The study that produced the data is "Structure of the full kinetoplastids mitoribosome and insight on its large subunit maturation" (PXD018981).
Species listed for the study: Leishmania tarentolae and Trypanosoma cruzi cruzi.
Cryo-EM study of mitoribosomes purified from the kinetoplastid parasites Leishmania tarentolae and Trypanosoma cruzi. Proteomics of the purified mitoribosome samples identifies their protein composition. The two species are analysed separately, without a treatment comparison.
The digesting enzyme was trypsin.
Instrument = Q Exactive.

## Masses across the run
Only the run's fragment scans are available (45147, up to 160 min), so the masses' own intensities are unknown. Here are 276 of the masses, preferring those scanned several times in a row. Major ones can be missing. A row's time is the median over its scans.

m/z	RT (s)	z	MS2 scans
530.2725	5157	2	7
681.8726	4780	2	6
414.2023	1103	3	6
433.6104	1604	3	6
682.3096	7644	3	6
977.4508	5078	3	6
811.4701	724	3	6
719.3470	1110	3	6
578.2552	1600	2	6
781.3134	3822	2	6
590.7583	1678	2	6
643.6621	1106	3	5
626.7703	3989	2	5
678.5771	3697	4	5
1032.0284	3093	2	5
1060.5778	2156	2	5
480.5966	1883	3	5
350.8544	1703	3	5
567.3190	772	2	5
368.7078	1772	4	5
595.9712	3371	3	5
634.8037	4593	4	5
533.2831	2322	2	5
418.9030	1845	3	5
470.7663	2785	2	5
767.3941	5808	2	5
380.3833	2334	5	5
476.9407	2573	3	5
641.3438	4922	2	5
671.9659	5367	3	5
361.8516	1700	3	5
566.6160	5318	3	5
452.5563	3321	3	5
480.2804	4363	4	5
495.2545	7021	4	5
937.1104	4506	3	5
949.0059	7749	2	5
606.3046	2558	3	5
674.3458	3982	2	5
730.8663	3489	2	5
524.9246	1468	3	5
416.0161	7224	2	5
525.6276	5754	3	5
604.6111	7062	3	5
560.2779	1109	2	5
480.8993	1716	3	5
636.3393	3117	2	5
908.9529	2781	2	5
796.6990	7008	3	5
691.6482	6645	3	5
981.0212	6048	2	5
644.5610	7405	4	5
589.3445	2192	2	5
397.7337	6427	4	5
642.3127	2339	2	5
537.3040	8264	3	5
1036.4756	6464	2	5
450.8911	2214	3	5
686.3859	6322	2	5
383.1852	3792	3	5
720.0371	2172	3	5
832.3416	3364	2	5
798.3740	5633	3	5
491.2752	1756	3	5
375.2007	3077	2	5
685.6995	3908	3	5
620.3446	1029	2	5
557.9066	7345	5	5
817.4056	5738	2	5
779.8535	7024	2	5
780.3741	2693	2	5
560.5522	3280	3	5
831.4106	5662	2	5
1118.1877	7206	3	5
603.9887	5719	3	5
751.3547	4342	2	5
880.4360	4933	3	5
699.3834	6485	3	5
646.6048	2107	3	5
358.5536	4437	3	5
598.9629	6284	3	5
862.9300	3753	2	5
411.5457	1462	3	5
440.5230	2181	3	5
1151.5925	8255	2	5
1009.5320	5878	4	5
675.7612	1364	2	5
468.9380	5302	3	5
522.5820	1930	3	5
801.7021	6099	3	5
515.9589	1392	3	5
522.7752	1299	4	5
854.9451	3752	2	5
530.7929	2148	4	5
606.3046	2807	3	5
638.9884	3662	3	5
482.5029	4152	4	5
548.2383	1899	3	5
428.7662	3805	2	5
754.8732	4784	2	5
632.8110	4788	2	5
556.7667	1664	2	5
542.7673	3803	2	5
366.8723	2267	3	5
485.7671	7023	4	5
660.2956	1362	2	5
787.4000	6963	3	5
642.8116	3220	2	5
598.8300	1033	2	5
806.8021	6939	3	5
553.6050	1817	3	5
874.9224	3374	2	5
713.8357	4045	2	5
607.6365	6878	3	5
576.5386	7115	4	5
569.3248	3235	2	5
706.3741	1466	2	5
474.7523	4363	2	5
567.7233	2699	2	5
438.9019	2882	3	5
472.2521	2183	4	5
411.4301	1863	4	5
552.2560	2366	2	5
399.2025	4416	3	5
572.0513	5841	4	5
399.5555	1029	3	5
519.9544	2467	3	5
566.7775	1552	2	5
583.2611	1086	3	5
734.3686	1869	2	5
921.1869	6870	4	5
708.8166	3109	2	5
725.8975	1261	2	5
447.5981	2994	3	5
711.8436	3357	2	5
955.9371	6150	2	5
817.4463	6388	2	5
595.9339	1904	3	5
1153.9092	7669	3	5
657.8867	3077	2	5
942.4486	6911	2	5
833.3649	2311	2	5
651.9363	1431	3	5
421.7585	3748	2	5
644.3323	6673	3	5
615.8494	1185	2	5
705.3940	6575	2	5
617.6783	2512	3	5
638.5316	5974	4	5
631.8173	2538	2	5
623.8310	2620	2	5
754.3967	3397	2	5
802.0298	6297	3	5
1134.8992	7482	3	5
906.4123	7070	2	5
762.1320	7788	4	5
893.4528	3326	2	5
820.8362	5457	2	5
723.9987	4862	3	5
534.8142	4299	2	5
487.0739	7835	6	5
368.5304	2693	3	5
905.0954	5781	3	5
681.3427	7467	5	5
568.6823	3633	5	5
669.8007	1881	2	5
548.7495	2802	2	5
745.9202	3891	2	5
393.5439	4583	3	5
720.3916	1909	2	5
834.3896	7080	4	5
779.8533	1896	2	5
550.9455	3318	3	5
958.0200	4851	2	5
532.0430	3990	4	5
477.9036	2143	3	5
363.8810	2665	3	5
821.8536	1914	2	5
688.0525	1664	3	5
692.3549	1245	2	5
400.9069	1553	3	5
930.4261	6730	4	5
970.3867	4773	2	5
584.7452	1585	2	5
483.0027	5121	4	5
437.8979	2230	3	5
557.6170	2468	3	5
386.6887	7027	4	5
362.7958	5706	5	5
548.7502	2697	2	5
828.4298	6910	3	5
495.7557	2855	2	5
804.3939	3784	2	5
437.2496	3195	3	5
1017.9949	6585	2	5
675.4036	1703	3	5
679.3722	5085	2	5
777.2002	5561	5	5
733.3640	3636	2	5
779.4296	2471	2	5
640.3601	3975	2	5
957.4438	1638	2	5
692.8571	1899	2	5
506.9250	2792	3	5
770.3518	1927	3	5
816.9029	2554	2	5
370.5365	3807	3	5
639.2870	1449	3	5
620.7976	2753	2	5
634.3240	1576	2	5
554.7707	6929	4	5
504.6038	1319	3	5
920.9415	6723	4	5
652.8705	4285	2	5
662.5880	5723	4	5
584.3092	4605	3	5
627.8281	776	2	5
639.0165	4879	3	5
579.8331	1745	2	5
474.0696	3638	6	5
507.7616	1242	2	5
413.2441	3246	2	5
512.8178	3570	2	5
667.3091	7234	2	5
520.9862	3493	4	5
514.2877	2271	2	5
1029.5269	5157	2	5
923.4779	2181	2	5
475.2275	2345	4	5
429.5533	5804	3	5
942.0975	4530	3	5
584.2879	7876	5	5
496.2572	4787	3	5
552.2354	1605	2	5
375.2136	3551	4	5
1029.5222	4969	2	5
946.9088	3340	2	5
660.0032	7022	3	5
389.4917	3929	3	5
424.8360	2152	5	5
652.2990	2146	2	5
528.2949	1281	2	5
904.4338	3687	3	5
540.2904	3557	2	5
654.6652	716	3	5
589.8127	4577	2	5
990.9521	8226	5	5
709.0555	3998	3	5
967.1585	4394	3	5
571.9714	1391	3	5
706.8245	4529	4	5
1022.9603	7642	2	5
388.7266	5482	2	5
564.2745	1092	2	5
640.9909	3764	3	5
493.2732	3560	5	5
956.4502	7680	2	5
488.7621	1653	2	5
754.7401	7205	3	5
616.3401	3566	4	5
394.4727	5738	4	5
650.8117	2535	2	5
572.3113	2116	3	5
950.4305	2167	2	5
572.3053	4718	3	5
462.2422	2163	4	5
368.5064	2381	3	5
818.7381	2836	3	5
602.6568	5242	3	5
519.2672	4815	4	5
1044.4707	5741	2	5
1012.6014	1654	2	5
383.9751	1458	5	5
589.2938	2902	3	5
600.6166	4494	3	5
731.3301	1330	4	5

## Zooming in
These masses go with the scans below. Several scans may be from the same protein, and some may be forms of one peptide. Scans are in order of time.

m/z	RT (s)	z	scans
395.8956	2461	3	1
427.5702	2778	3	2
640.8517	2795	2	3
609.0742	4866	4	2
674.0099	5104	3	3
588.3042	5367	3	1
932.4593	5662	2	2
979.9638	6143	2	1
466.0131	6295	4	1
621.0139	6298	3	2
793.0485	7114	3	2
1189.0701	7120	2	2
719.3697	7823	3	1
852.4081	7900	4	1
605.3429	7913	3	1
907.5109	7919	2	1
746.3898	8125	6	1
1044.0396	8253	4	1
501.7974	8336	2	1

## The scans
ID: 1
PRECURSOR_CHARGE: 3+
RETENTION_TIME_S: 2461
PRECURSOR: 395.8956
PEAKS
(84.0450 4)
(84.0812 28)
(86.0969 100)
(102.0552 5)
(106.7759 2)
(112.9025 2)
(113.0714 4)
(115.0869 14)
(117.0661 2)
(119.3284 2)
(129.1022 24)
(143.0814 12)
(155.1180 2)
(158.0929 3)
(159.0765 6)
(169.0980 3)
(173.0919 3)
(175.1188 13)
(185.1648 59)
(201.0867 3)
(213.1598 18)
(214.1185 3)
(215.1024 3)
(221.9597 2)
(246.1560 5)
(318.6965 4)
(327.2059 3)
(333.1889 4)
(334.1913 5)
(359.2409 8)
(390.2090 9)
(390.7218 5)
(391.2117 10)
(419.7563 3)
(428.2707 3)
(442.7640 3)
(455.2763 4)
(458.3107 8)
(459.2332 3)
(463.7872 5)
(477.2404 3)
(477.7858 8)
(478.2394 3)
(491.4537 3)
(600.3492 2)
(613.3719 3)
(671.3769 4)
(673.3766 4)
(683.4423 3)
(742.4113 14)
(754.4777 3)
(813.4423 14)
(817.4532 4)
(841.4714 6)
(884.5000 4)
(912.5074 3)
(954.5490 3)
Sequence: unidentified

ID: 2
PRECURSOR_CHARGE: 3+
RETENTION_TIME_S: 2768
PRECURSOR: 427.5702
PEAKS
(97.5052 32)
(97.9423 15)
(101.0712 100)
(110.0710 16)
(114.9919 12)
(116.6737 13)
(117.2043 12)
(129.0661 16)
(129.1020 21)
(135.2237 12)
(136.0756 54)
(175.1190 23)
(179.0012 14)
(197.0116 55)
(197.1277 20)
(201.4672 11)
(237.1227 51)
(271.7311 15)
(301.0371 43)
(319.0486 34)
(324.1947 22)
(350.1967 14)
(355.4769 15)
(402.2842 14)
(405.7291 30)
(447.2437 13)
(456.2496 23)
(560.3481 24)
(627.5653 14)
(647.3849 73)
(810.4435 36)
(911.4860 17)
Sequence: GAQLTYSGTVKR, 99%
Source protein: RESC1/2 CYTH-like domain-containing protein (ECC02_005753, A0A7J6Y3Z2, Trypanosoma cruzi)
What each peak is: 101.0712 a2, 647.3849 y6, 136.0756 Y immonium, 810.4435 y7, 405.7291 y7(2+), 560.3481 y5, 456.2496 y8(2+), 175.1190 y1, 324.1947 y6(2+), 911.4860 y8, 129.0661 b2, 402.2842 y3, 447.2437 y8-18(2+)

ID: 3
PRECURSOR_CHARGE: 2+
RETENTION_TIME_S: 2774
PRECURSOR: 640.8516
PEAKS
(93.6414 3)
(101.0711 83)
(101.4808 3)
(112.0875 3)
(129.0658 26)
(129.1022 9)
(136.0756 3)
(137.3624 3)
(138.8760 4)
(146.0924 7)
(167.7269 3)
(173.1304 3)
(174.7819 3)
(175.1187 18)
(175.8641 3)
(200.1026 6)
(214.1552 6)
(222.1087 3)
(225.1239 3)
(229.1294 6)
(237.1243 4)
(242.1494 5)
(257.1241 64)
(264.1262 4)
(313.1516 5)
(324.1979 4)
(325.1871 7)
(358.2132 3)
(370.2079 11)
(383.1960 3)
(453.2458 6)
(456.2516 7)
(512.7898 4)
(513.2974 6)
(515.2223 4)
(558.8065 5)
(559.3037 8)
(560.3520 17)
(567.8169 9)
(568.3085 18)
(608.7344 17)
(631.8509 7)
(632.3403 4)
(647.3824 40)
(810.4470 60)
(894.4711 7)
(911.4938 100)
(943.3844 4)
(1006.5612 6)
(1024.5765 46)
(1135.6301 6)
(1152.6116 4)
The same neutral mass as scan 2, in a different charge state and at about the same time. Recurring here: that scan's b2, y1, y5, y6, y6(2+), y7, y8 and y8(2+).
Sequence: GAQLTYSGTVKR, 99%
Source protein: RESC1/2 CYTH-like domain-containing protein (ECC02_005753, A0A7J6Y3Z2, Trypanosoma cruzi)
What each peak is: 911.4938 y8, 101.0711 a2, 257.1241 b3, 810.4470 y7, 1024.5765 y9, 647.3824 y6, 129.0658 b2, 175.1187 y1, 568.3085 y10-17(2+), 560.3520 y5, 370.2079 b4, 567.8169 y10-18(2+), 631.8509 precursor-18(2+), 456.2516 y8(2+), 894.4711 y8-17, 453.2458 b5-18, 229.1294 a3, 214.1552 int QL-28, 1006.5612 y9-18, 200.1026 int AQ, 242.1494 int QL, 512.7898 y9(2+), 632.3403 precursor-17(2+), 324.1979 y6(2+), 136.0756 Y immonium, 112.0875 R-17 immonium

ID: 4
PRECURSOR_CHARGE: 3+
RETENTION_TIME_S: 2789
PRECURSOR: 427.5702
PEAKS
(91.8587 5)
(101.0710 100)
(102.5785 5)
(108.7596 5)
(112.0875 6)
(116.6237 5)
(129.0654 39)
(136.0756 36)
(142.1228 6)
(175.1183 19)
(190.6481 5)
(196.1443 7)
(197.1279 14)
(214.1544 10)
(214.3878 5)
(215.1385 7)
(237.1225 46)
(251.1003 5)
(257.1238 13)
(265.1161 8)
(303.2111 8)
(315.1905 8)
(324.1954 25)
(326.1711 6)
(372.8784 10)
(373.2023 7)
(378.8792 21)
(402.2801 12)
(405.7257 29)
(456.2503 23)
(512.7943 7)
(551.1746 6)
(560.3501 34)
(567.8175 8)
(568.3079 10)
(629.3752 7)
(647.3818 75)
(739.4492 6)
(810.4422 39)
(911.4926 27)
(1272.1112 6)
Same precursor as scan 2 and at about the same time. Recurring here: scan 2's y3, y5, y6, y6(2+), y7, y7(2+), y8 and y8(2+).
Sequence: GAQLTYSGTVKR, 99%
Source protein: RESC1/2 CYTH-like domain-containing protein (ECC02_005753, A0A7J6Y3Z2, Trypanosoma cruzi)
What each peak is: 101.0710 a2, 647.3818 y6, 237.1225 int TY-28, 129.0654 b2, 810.4422 y7, 136.0756 Y immonium, 560.3501 y5, 405.7257 y7(2+), 911.4926 y8, 324.1954 y6(2+), 456.2503 y8(2+), 175.1183 y1, 197.1279 int LT-18, 257.1238 b3, 402.2801 y3, 568.3079 y10-17(2+), 567.8175 y10-18(2+), 315.1905 y6-18(2+), 265.1161 int TY, 303.2111 y2, 512.7943 y9(2+), 629.3752 y6-18, 215.1385 int LT, 112.0875 R-17 immonium, 251.1003 int YS

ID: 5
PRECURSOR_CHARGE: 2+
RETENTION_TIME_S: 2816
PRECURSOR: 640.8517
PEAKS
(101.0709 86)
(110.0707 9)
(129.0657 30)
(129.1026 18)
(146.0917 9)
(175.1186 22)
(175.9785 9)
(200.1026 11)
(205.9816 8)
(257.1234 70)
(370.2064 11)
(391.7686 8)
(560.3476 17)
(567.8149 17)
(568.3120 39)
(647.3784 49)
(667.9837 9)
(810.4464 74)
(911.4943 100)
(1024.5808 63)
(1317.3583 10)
The same neutral mass as scan 2, in a different charge state. Recurring here: that scan's b2, y1, y5, y6, y7 and y8.
Sequence: GAQLTYSGTVKR, 99%
Source protein: RESC1/2 CYTH-like domain-containing protein (ECC02_005753, A0A7J6Y3Z2, Trypanosoma cruzi)
What each peak is: 911.4943 y8, 101.0709 a2, 810.4464 y7, 257.1234 b3, 1024.5808 y9, 647.3784 y6, 568.3120 y10-17(2+), 129.0657 b2, 175.1186 y1, 560.3476 y5, 567.8149 y10-18(2+), 200.1026 int AQ, 370.2064 b4

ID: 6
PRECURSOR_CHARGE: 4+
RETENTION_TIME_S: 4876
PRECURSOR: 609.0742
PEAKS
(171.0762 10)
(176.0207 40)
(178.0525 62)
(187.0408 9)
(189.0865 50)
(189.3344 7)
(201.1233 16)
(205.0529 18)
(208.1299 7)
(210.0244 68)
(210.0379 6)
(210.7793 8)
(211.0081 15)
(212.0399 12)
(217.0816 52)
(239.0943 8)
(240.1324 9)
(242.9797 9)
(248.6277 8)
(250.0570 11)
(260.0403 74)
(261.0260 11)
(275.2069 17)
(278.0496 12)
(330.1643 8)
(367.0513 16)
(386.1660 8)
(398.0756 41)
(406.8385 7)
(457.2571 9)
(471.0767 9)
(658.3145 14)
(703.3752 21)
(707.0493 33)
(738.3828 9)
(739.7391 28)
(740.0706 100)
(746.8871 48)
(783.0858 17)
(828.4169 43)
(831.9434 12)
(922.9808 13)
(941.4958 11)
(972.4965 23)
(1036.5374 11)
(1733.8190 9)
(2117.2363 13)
Sequence: SEVARDLGLSYTRPLQENEKK, 90%
Source protein: Uncharacterized protein (LtaPh_2005600, A0A640KEI6, Leishmania tarentolae)
What each peak is: 217.0816 b2, 189.0865 a2, 746.8871 y12(2+), 828.4169 b8, 739.7391 y19(3+), 703.3752 y11(2+), 275.2069 y2, 658.3145 b6, 831.9434 y14(2+), 941.4958 b9, 738.3828 y12-17(2+)

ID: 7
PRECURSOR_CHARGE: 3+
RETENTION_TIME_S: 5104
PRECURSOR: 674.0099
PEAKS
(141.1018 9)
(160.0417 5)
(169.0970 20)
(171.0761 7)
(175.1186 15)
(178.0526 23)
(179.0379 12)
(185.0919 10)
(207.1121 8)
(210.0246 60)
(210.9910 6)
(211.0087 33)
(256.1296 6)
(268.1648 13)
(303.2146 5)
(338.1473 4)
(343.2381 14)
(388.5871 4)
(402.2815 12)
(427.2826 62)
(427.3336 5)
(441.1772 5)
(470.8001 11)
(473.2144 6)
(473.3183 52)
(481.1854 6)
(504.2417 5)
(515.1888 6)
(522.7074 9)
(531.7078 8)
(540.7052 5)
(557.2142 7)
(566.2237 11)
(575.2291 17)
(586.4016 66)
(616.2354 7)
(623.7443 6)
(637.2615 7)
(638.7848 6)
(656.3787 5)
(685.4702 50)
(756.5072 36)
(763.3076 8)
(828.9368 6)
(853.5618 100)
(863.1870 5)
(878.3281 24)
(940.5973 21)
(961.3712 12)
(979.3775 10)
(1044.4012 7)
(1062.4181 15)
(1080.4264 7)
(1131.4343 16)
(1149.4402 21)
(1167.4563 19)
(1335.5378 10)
Sequence: YAEHDFDTTSPAVLAVKR, 99%
Source protein: Uncharacterized protein (LtaPh_2005600, A0A640KEI6, Leishmania tarentolae)
What each peak is: 853.5618 y8, 586.4016 y5, 427.2826 y8(2+), 473.3183 y4, 685.4702 y6, 756.5072 y7, 878.3281 b7, 1149.4402 b10-18, 940.5973 y9, 169.0970 int PA, 1167.4563 b10, 575.2291 b10-18(2+), 175.1186 y1, 1062.4181 b9-18, 343.2381 y6(2+), 268.1648 int PAV, 402.2815 y3, 961.3712 b8-18, 470.8001 y9(2+), 979.3775 b8, 185.0919 int SP, 1335.5378 b12, 141.1018 int PA-28, 763.3076 b6, 207.1121 a2, 531.7078 b9-18(2+), 616.2354 b5, 1080.4264 b9, 481.1854 b8-18(2+), 256.1296 int SPA, 828.9368 y15(2+), 515.1888 int HDFD, 303.2146 y2, 338.1473 int AEH

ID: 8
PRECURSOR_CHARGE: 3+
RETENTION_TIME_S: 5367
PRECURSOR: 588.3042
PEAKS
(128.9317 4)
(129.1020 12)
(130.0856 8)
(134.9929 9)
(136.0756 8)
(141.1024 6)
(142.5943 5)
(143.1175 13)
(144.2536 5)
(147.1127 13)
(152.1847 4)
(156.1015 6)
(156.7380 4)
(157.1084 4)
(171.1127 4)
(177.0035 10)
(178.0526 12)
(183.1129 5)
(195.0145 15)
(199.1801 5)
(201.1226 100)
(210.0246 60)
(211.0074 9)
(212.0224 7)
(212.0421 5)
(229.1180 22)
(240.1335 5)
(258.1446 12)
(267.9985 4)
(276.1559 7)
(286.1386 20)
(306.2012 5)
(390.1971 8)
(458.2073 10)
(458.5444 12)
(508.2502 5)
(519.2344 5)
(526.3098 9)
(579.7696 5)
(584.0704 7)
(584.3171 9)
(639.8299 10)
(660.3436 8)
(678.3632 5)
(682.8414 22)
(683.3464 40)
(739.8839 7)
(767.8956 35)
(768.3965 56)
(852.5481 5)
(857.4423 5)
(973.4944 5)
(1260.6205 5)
Sequence: DLGLSYTRPLQENEK, 99%
Source protein: Uncharacterized protein (LtaPh_2005600, A0A640KEI6, Leishmania tarentolae)
What each peak is: 201.1226 a2, 768.3965 y13(2+) M+1, 767.8956 y13(2+), 682.8414 y11(2+), 229.1180 b2, 286.1386 b3, 143.1175 int LG-28, 147.1127 y1, 258.1446 a3, 129.1020 y1-18, 130.0856 y1-17, 390.1971 y3, 136.0756 Y immonium, 276.1559 y2, 519.2344 y4, 508.2502 int SYTR, 857.4423 y7, 1260.6205 y10-17, 171.1127 int LG

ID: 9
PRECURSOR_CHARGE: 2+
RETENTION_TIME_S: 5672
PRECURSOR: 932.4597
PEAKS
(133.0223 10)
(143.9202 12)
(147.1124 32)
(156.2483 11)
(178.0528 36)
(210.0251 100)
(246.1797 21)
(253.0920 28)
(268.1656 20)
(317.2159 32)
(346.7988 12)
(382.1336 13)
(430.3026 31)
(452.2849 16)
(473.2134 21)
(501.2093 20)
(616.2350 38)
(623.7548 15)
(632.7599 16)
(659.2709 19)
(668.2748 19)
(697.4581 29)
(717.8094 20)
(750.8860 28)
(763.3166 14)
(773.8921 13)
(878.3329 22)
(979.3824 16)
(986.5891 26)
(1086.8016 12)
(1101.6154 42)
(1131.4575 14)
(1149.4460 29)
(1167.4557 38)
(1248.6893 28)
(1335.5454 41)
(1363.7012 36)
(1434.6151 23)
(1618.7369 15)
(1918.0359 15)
Against scan 7, the neutral mass is about 156.10 Da lighter. Recurring here: that scan's b5, b7, b8, b10 and b12. Shifted by that mass: scan 7's y2 to 147.1124 (y1 here), y3 to 246.1797 (y2 here), y4 to 317.2159 (y3 here), y5 to 430.3026 (y4 here), y8 to 697.4581 (y7 here).
Sequence: YAEHDFDTTSPAVLAVK, 99%
Source protein: Uncharacterized protein (LtaPh_2005600, A0A640KEI6, Leishmania tarentolae)
What each peak is: 1101.6154 y11, 1335.5454 b12, 1167.4557 b10, 616.2350 b5, 1363.7012 y13, 147.1124 y1, 317.2159 y3, 430.3026 y4, 697.4581 y7, 1149.4460 b10-18, 750.8860 y14(2+), 253.0920 int HD, 1248.6893 y12, 986.5891 y10, 1434.6151 b13, 878.3329 b7, 246.1797 y2, 473.2134 a4, 501.2093 b4, 717.8094 b13(2+), 268.1656 int PAV, 659.2709 b12-18(2+), 668.2748 b12(2+), 452.2849 int PAVLA, 979.3824 b8, 632.7599 b11(2+), 1618.7369 b15, 623.7548 b11-18(2+), 382.1336 int EHD

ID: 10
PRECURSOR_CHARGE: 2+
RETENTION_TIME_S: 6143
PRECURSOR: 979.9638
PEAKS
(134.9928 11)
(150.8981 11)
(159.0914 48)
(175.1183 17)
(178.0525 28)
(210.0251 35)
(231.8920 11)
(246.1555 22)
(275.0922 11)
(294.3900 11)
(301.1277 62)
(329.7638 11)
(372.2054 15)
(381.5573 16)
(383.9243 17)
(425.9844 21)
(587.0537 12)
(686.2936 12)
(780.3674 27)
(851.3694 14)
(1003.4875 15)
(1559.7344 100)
Sequence: GGWVPASSDVEGLQQSDAR, 90%
Source protein: Putative RNA-binding protein (C3747_2g192, A0A2V2W482, Trypanosoma cruzi)
What each peak is: 1559.7344 y15, 301.1277 b3, 159.0914 W immonium, 780.3674 y15(2+), 246.1555 y2, 175.1183 y1, 1003.4875 y9

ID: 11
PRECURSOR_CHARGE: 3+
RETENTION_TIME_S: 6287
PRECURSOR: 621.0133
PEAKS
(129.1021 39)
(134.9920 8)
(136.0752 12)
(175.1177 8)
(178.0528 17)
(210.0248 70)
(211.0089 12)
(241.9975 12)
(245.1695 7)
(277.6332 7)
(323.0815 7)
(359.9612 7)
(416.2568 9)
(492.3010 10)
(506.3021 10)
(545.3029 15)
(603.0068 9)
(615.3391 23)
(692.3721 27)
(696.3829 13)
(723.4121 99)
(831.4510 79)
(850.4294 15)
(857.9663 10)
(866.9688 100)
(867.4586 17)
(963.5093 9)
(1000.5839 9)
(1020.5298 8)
Sequence: KATDVRAVGLSAFELAGR, 99%
Source protein: RESC1/2 CYTH-like domain-containing protein (ECC02_005753, A0A7J6Y3Z2, Trypanosoma cruzi)
What each peak is: 866.9688 y17(2+), 723.4121 y14(2+), 831.4510 y16(2+), 692.3721 y6, 615.3391 precursor-17(3+), 850.4294 y8, 545.3029 y5, 506.3021 b10(2+), 857.9663 y17-18(2+), 416.2568 y4, 963.5093 y9, 1020.5298 y10, 175.1177 y1

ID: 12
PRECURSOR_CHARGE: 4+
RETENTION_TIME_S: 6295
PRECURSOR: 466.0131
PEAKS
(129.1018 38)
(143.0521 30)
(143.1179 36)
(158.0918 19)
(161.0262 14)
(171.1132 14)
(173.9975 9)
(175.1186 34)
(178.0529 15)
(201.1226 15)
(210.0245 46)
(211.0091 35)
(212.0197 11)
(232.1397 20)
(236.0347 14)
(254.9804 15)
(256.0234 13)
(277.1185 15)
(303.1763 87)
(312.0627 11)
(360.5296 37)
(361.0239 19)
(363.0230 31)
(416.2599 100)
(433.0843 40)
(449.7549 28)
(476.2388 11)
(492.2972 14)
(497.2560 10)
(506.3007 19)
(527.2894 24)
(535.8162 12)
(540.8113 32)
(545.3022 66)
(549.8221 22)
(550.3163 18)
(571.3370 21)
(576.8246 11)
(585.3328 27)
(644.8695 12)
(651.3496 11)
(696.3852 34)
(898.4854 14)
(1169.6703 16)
The same neutral mass as scan 11, at another charge and at about the same time. Shared peaks include scan 11's b10(2+), y1, y4 and y5.
Sequence: KATDVRAVGLSAFELAGR, 99%
Source protein: RESC1/2 CYTH-like domain-containing protein (ECC02_005753, A0A7J6Y3Z2, Trypanosoma cruzi)
What each peak is: 416.2599 y4, 303.1763 y3, 545.3022 y5, 143.1179 int AV-28, 175.1186 y1, 540.8113 b11-18(2+), 449.7549 b9(2+), 585.3328 b12(2+), 527.2894 y5-18, 232.1397 y2, 158.0918 y1-17, 506.3007 b10(2+), 1169.6703 b12, 277.1185 int FE, 201.1226 int LS, 171.1132 int AV, 576.8246 b12-17(2+)

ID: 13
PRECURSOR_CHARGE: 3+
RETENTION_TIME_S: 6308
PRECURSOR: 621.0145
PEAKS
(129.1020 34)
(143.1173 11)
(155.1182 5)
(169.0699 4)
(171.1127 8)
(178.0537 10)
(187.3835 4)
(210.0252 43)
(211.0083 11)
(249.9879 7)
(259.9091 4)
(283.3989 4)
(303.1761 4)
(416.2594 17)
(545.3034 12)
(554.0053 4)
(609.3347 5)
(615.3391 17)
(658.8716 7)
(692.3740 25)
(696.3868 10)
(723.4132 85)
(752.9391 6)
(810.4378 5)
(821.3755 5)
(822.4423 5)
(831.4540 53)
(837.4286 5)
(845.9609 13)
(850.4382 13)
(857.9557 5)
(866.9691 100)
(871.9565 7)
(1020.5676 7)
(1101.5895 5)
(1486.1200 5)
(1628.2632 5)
Same neutral mass as scan 12, at another charge and at about the same time. Shared peaks include that scan's y3, y4 and y5.
Sequence: KATDVRAVGLSAFELAGR, 99%
Source protein: RESC1/2 CYTH-like domain-containing protein (ECC02_005753, A0A7J6Y3Z2, Trypanosoma cruzi)
What each peak is: 866.9691 y17(2+), 723.4132 y14(2+), 831.4540 y16(2+), 692.3740 y6, 416.2594 y4, 615.3391 precursor-17(3+), 850.4382 y8, 545.3034 y5, 143.1173 int AV-28, 171.1127 int AV, 658.8716 b13(2+), 822.4423 y16-18(2+), 1101.5895 y11-18, 857.9557 y17-18(2+), 303.1761 y3

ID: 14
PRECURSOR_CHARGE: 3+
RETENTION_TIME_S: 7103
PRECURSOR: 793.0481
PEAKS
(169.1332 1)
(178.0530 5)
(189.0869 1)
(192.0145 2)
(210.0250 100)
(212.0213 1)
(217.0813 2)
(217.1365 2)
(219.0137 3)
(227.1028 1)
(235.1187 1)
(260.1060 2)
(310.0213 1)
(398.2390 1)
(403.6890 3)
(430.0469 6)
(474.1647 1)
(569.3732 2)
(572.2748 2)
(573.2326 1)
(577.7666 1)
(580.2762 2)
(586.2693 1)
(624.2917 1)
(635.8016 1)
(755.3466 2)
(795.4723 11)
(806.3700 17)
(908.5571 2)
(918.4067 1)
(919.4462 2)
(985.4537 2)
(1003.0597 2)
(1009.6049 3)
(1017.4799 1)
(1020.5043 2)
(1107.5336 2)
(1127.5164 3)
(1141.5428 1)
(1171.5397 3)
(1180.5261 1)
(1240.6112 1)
Sequence: MQLNHPYTWVSTLPESC(+57.02)VSK, 90%
Source protein: RESC1/2 CYTH-like domain-containing protein (ECC02_005753, A0A7J6Y3Z2, Trypanosoma cruzi)
What each peak is: 806.3700 y7, 1171.5397 b9, 403.6890 y7(2+), 1107.5336 y10, 580.2762 y5, 919.4462 y8, 260.1060 b2, 985.4537 b8, 1020.5043 y9, 586.2693 b9(2+), 635.8016 b10(2+), 624.2917 b5

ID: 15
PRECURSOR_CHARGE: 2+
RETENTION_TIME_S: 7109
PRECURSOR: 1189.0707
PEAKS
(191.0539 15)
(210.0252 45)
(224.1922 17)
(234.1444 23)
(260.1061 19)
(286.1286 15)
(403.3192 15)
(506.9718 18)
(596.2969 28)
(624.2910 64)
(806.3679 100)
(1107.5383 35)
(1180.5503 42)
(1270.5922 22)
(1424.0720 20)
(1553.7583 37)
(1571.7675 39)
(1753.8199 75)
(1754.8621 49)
The same neutral mass as scan 14, in a different charge state and at about the same time. Recurring here: scan 14's b2, b5, y7 and y10.
Sequence: MQLNHPYTWVSTLPESC(+57.02)VSK, 90%
Source protein: RESC1/2 CYTH-like domain-containing protein (ECC02_005753, A0A7J6Y3Z2, Trypanosoma cruzi)
What each peak is: 806.3679 y7, 1753.8199 y15, 624.2910 b5, 1180.5503 precursor-17(2+), 1571.7675 b13, 1553.7583 b13-18, 1107.5383 y10, 596.2969 a5, 234.1444 y2, 1270.5922 b10, 260.1061 b2

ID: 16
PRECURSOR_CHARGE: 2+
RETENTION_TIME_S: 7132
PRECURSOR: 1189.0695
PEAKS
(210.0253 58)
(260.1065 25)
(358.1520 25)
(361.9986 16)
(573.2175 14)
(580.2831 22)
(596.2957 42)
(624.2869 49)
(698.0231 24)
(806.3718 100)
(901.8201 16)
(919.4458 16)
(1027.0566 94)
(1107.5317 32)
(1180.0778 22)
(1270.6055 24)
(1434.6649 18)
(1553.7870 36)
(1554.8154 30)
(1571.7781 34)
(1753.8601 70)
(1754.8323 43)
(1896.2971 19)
Same neutral mass as scan 14, in a different charge state and at about the same time. Shared peaks include scan 14's b2, b5, y5, y7, y8 and y10.
Sequence: MQLNHPYTWVSTLPESC(+57.02)VSK, 90%
Source protein: RESC1/2 CYTH-like domain-containing protein (ECC02_005753, A0A7J6Y3Z2, Trypanosoma cruzi)
What each peak is: 806.3718 y7, 1753.8601 y15, 624.2869 b5, 596.2957 a5, 1553.7870 b13-18, 1571.7781 b13, 1107.5317 y10, 260.1065 b2, 1270.6055 b10, 580.2831 y5, 1180.0778 precursor-18(2+), 919.4458 y8

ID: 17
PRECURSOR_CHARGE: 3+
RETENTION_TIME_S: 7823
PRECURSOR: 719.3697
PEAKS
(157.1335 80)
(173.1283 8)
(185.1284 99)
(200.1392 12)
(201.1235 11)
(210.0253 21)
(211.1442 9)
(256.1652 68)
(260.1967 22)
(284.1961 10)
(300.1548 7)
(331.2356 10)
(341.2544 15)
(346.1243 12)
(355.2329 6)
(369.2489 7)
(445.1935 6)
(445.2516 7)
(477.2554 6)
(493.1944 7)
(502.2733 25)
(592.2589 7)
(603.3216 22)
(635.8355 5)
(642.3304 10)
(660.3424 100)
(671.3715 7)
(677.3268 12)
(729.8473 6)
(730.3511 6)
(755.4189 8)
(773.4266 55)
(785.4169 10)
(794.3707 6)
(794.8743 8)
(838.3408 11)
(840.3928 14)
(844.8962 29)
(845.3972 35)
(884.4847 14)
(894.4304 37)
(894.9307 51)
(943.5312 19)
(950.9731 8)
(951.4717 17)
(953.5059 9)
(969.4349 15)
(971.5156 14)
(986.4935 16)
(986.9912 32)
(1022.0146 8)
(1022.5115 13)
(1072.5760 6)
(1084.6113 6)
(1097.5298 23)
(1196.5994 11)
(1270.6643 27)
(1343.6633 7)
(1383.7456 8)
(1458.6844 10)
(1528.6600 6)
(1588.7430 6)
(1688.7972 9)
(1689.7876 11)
Sequence: LAAIVTEDFVKEYGC(+57.02)EAKL, 99%
Source protein: RESC1/2 CYTH-like domain-containing protein (ECC02_005753, A0A7J6Y3Z2, Trypanosoma cruzi)
What each peak is: 185.1284 b2, 157.1335 a2, 256.1652 b3, 894.9307 y15(2+) M+1, 894.4304 y15(2+), 845.3972 y14(2+) M+1, 986.9912 y17(2+) M+1, 844.8962 y14(2+), 1097.5298 y9, 260.1967 y2, 951.4717 y16(2+) M+1, 986.4935 y17(2+), 341.2544 a4, 969.4349 y8, 840.3928 y7, 1022.5115 y18(2+) M+1, 200.1392 int AK, 677.3268 y6, 346.1243 int TED, 1196.5994 y10, 1689.7876 y14 M+1, 201.1235 int VT, 331.2356 y3, 1458.6844 y12, 284.1961 int AIV, 1688.7972 y14, 950.9731 y16(2+), 173.1283 int VT-28, 1022.0146 y18(2+), 794.8743 y13(2+) M+1, 1343.6633 y11, 369.2489 b4, 493.1944 int TEDF, 445.1935 int VTED, 730.3511 y12(2+) M+1, 794.3707 y13(2+), 355.2329 int AAIV, 729.8473 y12(2+)
Probable co-eluting peptide: KTAQELNVSLEGIIGTGGGVGR, charge 3, m/z 719.39; its peaks: 445.2516 y5, 502.2733 y6, 603.3216 y7, 660.3424 y8, 671.3715 b6, 773.4266 y9, 785.4169 b7, 884.4847 b8, 943.5312 y11, 971.5156 b9, 1072.5760 y12, 1270.6643 b12, 1383.7456 b13

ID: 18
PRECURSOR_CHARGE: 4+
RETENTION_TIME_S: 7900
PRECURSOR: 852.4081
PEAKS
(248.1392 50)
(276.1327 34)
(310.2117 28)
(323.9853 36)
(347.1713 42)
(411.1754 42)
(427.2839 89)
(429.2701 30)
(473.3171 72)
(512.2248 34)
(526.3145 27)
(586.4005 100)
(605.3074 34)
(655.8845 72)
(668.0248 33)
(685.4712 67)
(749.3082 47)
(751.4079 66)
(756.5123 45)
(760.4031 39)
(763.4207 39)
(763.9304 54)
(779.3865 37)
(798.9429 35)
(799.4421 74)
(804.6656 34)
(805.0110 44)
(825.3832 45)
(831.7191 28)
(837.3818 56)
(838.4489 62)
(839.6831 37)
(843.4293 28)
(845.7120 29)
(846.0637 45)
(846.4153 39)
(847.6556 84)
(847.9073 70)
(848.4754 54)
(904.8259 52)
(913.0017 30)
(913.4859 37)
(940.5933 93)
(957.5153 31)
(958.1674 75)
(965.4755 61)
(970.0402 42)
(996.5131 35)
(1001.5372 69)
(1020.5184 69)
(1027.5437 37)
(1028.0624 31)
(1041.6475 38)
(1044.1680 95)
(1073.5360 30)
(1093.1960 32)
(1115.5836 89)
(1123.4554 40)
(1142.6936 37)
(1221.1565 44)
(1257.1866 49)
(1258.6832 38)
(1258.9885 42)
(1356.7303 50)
Sequence: QFAQEAMYMERYAEHDFDTTSPAVLAVKR picked at isotope +2, 90%
Source protein: Uncharacterized protein (LtaPh_2005600, A0A640KEI6, Leishmania tarentolae)
What each peak is: 586.4005 y5, 940.5933 y9, 427.2839 y8(2+), 847.6556 precursor-17(4+), 473.3171 y4, 847.9073 precursor-17(4+) M+1, 685.4712 y6, 751.4079 y14-18(2+), 248.1392 a2, 756.5123 y7, 347.1713 b3, 1123.4554 b18-17(2+), 760.4031 y14(2+), 1041.6475 y10, 1142.6936 y11, 276.1327 b2

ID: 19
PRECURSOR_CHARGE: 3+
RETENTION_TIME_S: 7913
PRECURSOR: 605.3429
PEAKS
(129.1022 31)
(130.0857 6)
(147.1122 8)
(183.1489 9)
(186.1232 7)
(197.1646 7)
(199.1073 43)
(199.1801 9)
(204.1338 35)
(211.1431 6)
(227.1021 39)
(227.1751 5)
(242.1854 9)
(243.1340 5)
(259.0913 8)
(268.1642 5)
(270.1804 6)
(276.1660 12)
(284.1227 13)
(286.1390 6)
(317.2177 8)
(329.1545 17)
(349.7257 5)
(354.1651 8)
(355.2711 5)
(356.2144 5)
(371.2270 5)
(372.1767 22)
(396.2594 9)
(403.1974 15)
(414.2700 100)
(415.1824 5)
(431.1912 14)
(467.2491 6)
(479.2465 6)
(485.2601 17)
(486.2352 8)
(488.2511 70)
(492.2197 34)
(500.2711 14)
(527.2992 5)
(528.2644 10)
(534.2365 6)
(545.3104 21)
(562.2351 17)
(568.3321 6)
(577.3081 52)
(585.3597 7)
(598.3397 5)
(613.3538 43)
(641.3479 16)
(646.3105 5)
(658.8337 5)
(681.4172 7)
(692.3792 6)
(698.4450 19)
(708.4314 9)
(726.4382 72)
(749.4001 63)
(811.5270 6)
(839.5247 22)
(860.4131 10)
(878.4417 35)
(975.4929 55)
Sequence: IKEELLIPEGFMPLGK, 99%
Source protein: RESC1/2 CYTH-like domain-containing protein (ECC02_005753, A0A7J6Y3Z2, Trypanosoma cruzi)
What each peak is: 414.2700 y4, 726.4382 b6, 488.2511 y9(2+), 749.4001 y7, 975.4929 y9, 613.3538 b5, 199.1073 int PE-28, 227.1021 int PE, 878.4417 y8, 204.1338 y2, 129.1022 y1-18, 372.1767 int EEL, 839.5247 b7, 545.3104 y5, 698.4450 a6, 562.2351 int PEGFM, 485.2601 int EELL, 500.2711 b4, 431.1912 int PEGF, 284.1227 int PEG, 708.4314 b6-18, 183.1489 int IP-28, 242.1854 b2, 199.1801 int LL-28, 396.2594 y4-18, 354.1651 int EEL-18, 147.1122 y1, 317.2177 y3, 259.0913 int EE, 186.1232 y2-18, 585.3597 a5, 130.0857 y1-17, 811.5270 a7, 479.2465 y9-18(2+), 211.1431 int IP, 692.3792 y6, 227.1751 int LL, 371.2270 b3, 356.2144 int ELL, 243.1340 int EL, 268.1642 int PLG

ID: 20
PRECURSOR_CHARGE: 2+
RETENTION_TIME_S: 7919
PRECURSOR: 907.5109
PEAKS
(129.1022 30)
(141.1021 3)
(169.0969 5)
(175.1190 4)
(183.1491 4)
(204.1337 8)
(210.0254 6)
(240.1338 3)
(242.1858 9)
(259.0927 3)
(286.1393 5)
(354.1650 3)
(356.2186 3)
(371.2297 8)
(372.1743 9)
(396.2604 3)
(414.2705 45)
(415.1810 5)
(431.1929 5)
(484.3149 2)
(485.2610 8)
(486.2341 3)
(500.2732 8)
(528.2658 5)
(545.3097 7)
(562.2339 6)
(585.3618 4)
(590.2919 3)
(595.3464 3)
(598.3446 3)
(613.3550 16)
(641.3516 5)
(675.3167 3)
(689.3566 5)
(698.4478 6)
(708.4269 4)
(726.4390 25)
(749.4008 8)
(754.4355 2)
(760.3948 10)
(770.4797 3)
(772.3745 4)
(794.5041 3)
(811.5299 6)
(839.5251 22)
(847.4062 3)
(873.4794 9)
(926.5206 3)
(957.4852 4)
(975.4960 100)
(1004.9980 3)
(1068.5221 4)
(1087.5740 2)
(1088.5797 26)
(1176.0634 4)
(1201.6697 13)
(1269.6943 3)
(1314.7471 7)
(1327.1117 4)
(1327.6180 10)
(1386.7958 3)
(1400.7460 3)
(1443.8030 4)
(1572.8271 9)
The same neutral mass as scan 19, at another charge and at about the same time. Shared peaks include scan 19's b5, b6, b7, y2, y4, y5, y7 and y9.
Sequence: IKEELLIPEGFMPLGK, 99%
Source protein: RESC1/2 CYTH-like domain-containing protein (ECC02_005753, A0A7J6Y3Z2, Trypanosoma cruzi)
What each peak is: 975.4960 y9, 414.2705 y4, 129.1022 y1-18, 1088.5797 y10, 726.4390 b6, 839.5251 b7, 613.3550 b5, 1201.6697 y11, 242.1858 b2, 1572.8271 y14, 372.1743 int EEL, 749.4008 y7, 204.1337 y2, 485.2610 int EELL, 500.2732 b4, 371.2297 b3, 1314.7471 y12, 545.3097 y5, 698.4478 a6, 811.5299 a7, 562.2339 int PEGFM, 431.1929 int PEGF, 585.3618 a5, 708.4269 b6-18, 1443.8030 y13, 957.4852 y9-18, 595.3464 b5-18, 354.1650 int EEL-18, 396.2604 y4-18, 1400.7460 b12, 356.2186 int ELL, 259.0927 int EE

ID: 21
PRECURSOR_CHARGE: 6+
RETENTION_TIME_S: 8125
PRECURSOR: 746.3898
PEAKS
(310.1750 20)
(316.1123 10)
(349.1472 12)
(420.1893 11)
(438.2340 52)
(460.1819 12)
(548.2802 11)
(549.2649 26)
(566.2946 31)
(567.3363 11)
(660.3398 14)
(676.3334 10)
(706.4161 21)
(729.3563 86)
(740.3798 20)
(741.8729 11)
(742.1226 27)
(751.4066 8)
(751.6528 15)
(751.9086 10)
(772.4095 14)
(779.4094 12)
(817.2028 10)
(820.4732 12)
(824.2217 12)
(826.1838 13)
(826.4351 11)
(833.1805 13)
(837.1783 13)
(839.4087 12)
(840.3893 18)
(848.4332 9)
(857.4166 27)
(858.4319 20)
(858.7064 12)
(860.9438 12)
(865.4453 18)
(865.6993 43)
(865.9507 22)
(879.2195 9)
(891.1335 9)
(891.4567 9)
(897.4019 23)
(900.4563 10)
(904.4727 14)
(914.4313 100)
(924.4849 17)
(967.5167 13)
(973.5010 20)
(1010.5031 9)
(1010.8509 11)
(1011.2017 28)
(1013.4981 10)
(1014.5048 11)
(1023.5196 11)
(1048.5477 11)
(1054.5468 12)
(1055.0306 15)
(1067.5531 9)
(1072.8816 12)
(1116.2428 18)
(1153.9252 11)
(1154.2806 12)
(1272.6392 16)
Sequence: none found

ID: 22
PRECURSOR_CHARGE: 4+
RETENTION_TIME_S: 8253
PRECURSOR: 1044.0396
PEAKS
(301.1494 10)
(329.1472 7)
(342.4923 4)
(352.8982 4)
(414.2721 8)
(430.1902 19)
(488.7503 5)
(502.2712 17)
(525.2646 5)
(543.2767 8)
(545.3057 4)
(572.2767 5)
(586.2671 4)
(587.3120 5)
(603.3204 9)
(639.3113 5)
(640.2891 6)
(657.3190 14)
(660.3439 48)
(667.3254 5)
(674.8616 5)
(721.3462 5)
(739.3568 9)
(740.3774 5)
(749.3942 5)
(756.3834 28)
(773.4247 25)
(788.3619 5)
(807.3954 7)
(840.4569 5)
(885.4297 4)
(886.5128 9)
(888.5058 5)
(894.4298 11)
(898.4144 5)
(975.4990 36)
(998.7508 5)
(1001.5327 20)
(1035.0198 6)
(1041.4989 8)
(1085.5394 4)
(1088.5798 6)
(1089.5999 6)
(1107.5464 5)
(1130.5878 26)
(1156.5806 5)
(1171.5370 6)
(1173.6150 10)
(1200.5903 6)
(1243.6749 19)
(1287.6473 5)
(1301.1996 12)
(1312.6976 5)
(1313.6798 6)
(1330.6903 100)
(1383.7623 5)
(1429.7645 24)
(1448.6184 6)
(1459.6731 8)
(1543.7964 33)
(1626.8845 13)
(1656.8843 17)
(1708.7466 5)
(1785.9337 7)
Sequence: MQLNHPYTWVSTLPESC(+57.02)VSKIKEELLIPEGFMPLGK picked at isotope +1, 60%
Source protein: RESC1/2 CYTH-like domain-containing protein (ECC02_005753, A0A7J6Y3Z2, Trypanosoma cruzi), if the peptide is right
What each peak is: 975.4990 y9, 1243.6749 y22-18(2+), 1301.1996 y23(2+), 414.2721 y4, 1088.5798 y10, 1171.5370 b9, 721.3462 b6, 749.3942 y7, 545.3057 y5, 586.2671 b9(2+)

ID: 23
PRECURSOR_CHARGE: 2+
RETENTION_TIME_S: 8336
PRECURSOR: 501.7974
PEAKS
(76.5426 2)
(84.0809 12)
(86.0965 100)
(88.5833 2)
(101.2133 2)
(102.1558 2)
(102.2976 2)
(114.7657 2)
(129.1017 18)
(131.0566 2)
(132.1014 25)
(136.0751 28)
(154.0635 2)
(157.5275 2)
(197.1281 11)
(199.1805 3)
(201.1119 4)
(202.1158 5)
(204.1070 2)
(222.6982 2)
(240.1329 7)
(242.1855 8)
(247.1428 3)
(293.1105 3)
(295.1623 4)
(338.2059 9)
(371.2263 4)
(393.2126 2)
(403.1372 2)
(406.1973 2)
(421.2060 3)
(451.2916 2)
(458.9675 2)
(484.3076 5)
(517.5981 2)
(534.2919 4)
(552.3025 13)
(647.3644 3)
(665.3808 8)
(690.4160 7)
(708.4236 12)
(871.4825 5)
Sequence: (-17.03)-QLLLKEYL, 99%
Source protein: Uncharacterized protein (C3747_41g622c, A0A2V2X034, Trypanosoma cruzi)
What each peak is: 86.0965 L/I immonium, 136.0751 Y immonium, 132.1014 y1, 552.3025 y4, 84.0809 K-17 immonium, 708.4236 b6, 197.1281 a2, 338.2059 b3, 242.1855 int LK, 665.3808 y5, 690.4160 b6-18, 484.3076 int LLKE, 871.4825 b7, 534.2919 y4-18, 371.2263 int LKE, 295.1623 y2, 647.3644 y5-18, 421.2060 int KEY, 293.1105 int EY, 406.1973 y3-18, 451.2916 b4

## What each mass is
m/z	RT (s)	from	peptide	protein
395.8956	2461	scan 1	unknown	-
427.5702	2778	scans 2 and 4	GAQLTYSGTVKR	RESC1/2 CYTH-like domain-containing protein (A0A7J6Y3Z2)
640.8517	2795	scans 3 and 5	GAQLTYSGTVKR	RESC1/2 CYTH-like domain-containing protein (A0A7J6Y3Z2)
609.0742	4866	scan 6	SEVARDLGLSYTRPLQENEKK	Uncharacterized protein (A0A640KEI6)
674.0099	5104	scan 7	YAEHDFDTTSPAVLAVKR	Uncharacterized protein (A0A640KEI6)
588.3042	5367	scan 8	DLGLSYTRPLQENEK	Uncharacterized protein (A0A640KEI6)
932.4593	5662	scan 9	YAEHDFDTTSPAVLAVK	Uncharacterized protein (A0A640KEI6)
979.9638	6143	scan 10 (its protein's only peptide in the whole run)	GGWVPASSDVEGLQQSDAR	Putative RNA-binding protein (A0A2V2W482) (rests on one peptide)
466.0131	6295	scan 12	KATDVRAVGLSAFELAGR	RESC1/2 CYTH-like domain-containing protein (A0A7J6Y3Z2)
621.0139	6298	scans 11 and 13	KATDVRAVGLSAFELAGR	RESC1/2 CYTH-like domain-containing protein (A0A7J6Y3Z2)
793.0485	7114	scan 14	MQLNHPYTWVSTLPESC(+57.02)VSK	RESC1/2 CYTH-like domain-containing protein (A0A7J6Y3Z2)
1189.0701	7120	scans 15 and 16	MQLNHPYTWVSTLPESC(+57.02)VSK	RESC1/2 CYTH-like domain-containing protein (A0A7J6Y3Z2)
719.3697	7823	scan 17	LAAIVTEDFVKEYGC(+57.02)EAKL	RESC1/2 CYTH-like domain-containing protein (A0A7J6Y3Z2)
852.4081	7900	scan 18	QFAQEAMYMERYAEHDFDTTSPAVLAVKR picked at isotope +2	Uncharacterized protein (A0A640KEI6)
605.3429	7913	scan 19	IKEELLIPEGFMPLGK	RESC1/2 CYTH-like domain-containing protein (A0A7J6Y3Z2)
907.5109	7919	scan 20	IKEELLIPEGFMPLGK	RESC1/2 CYTH-like domain-containing protein (A0A7J6Y3Z2)
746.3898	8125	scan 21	unknown	-
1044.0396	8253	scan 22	MQLNHPYTWVSTLPESC(+57.02)VSKIKEELLIPEGFMPLGK picked at isotope +1 (uncertain)	RESC1/2 CYTH-like domain-containing protein (A0A7J6Y3Z2), if the peptide is right
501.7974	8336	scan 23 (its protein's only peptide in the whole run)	(-17.03)-QLLLKEYL	Uncharacterized protein (A0A2V2X034) (rests on one peptide)

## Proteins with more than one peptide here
- Scans 2, 3, 4, 5, 11, 12, 13, 14, 15, 16, 17, 19 and 20: 5 peptides of RESC1/2 CYTH-like domain-containing protein (ECC02_005753, A0A7J6Y3Z2, Trypanosoma cruzi). These scans cover residues 251-298 and 435-471 of its 471 residues. Scan 22 may belong here too.
- Scans 6, 7, 8, 9 and 18: 5 peptides of Uncharacterized protein (LtaPh_2005600, A0A640KEI6, Leishmania tarentolae). These scans cover residues 200-228 and 335-355 of its 429 residues.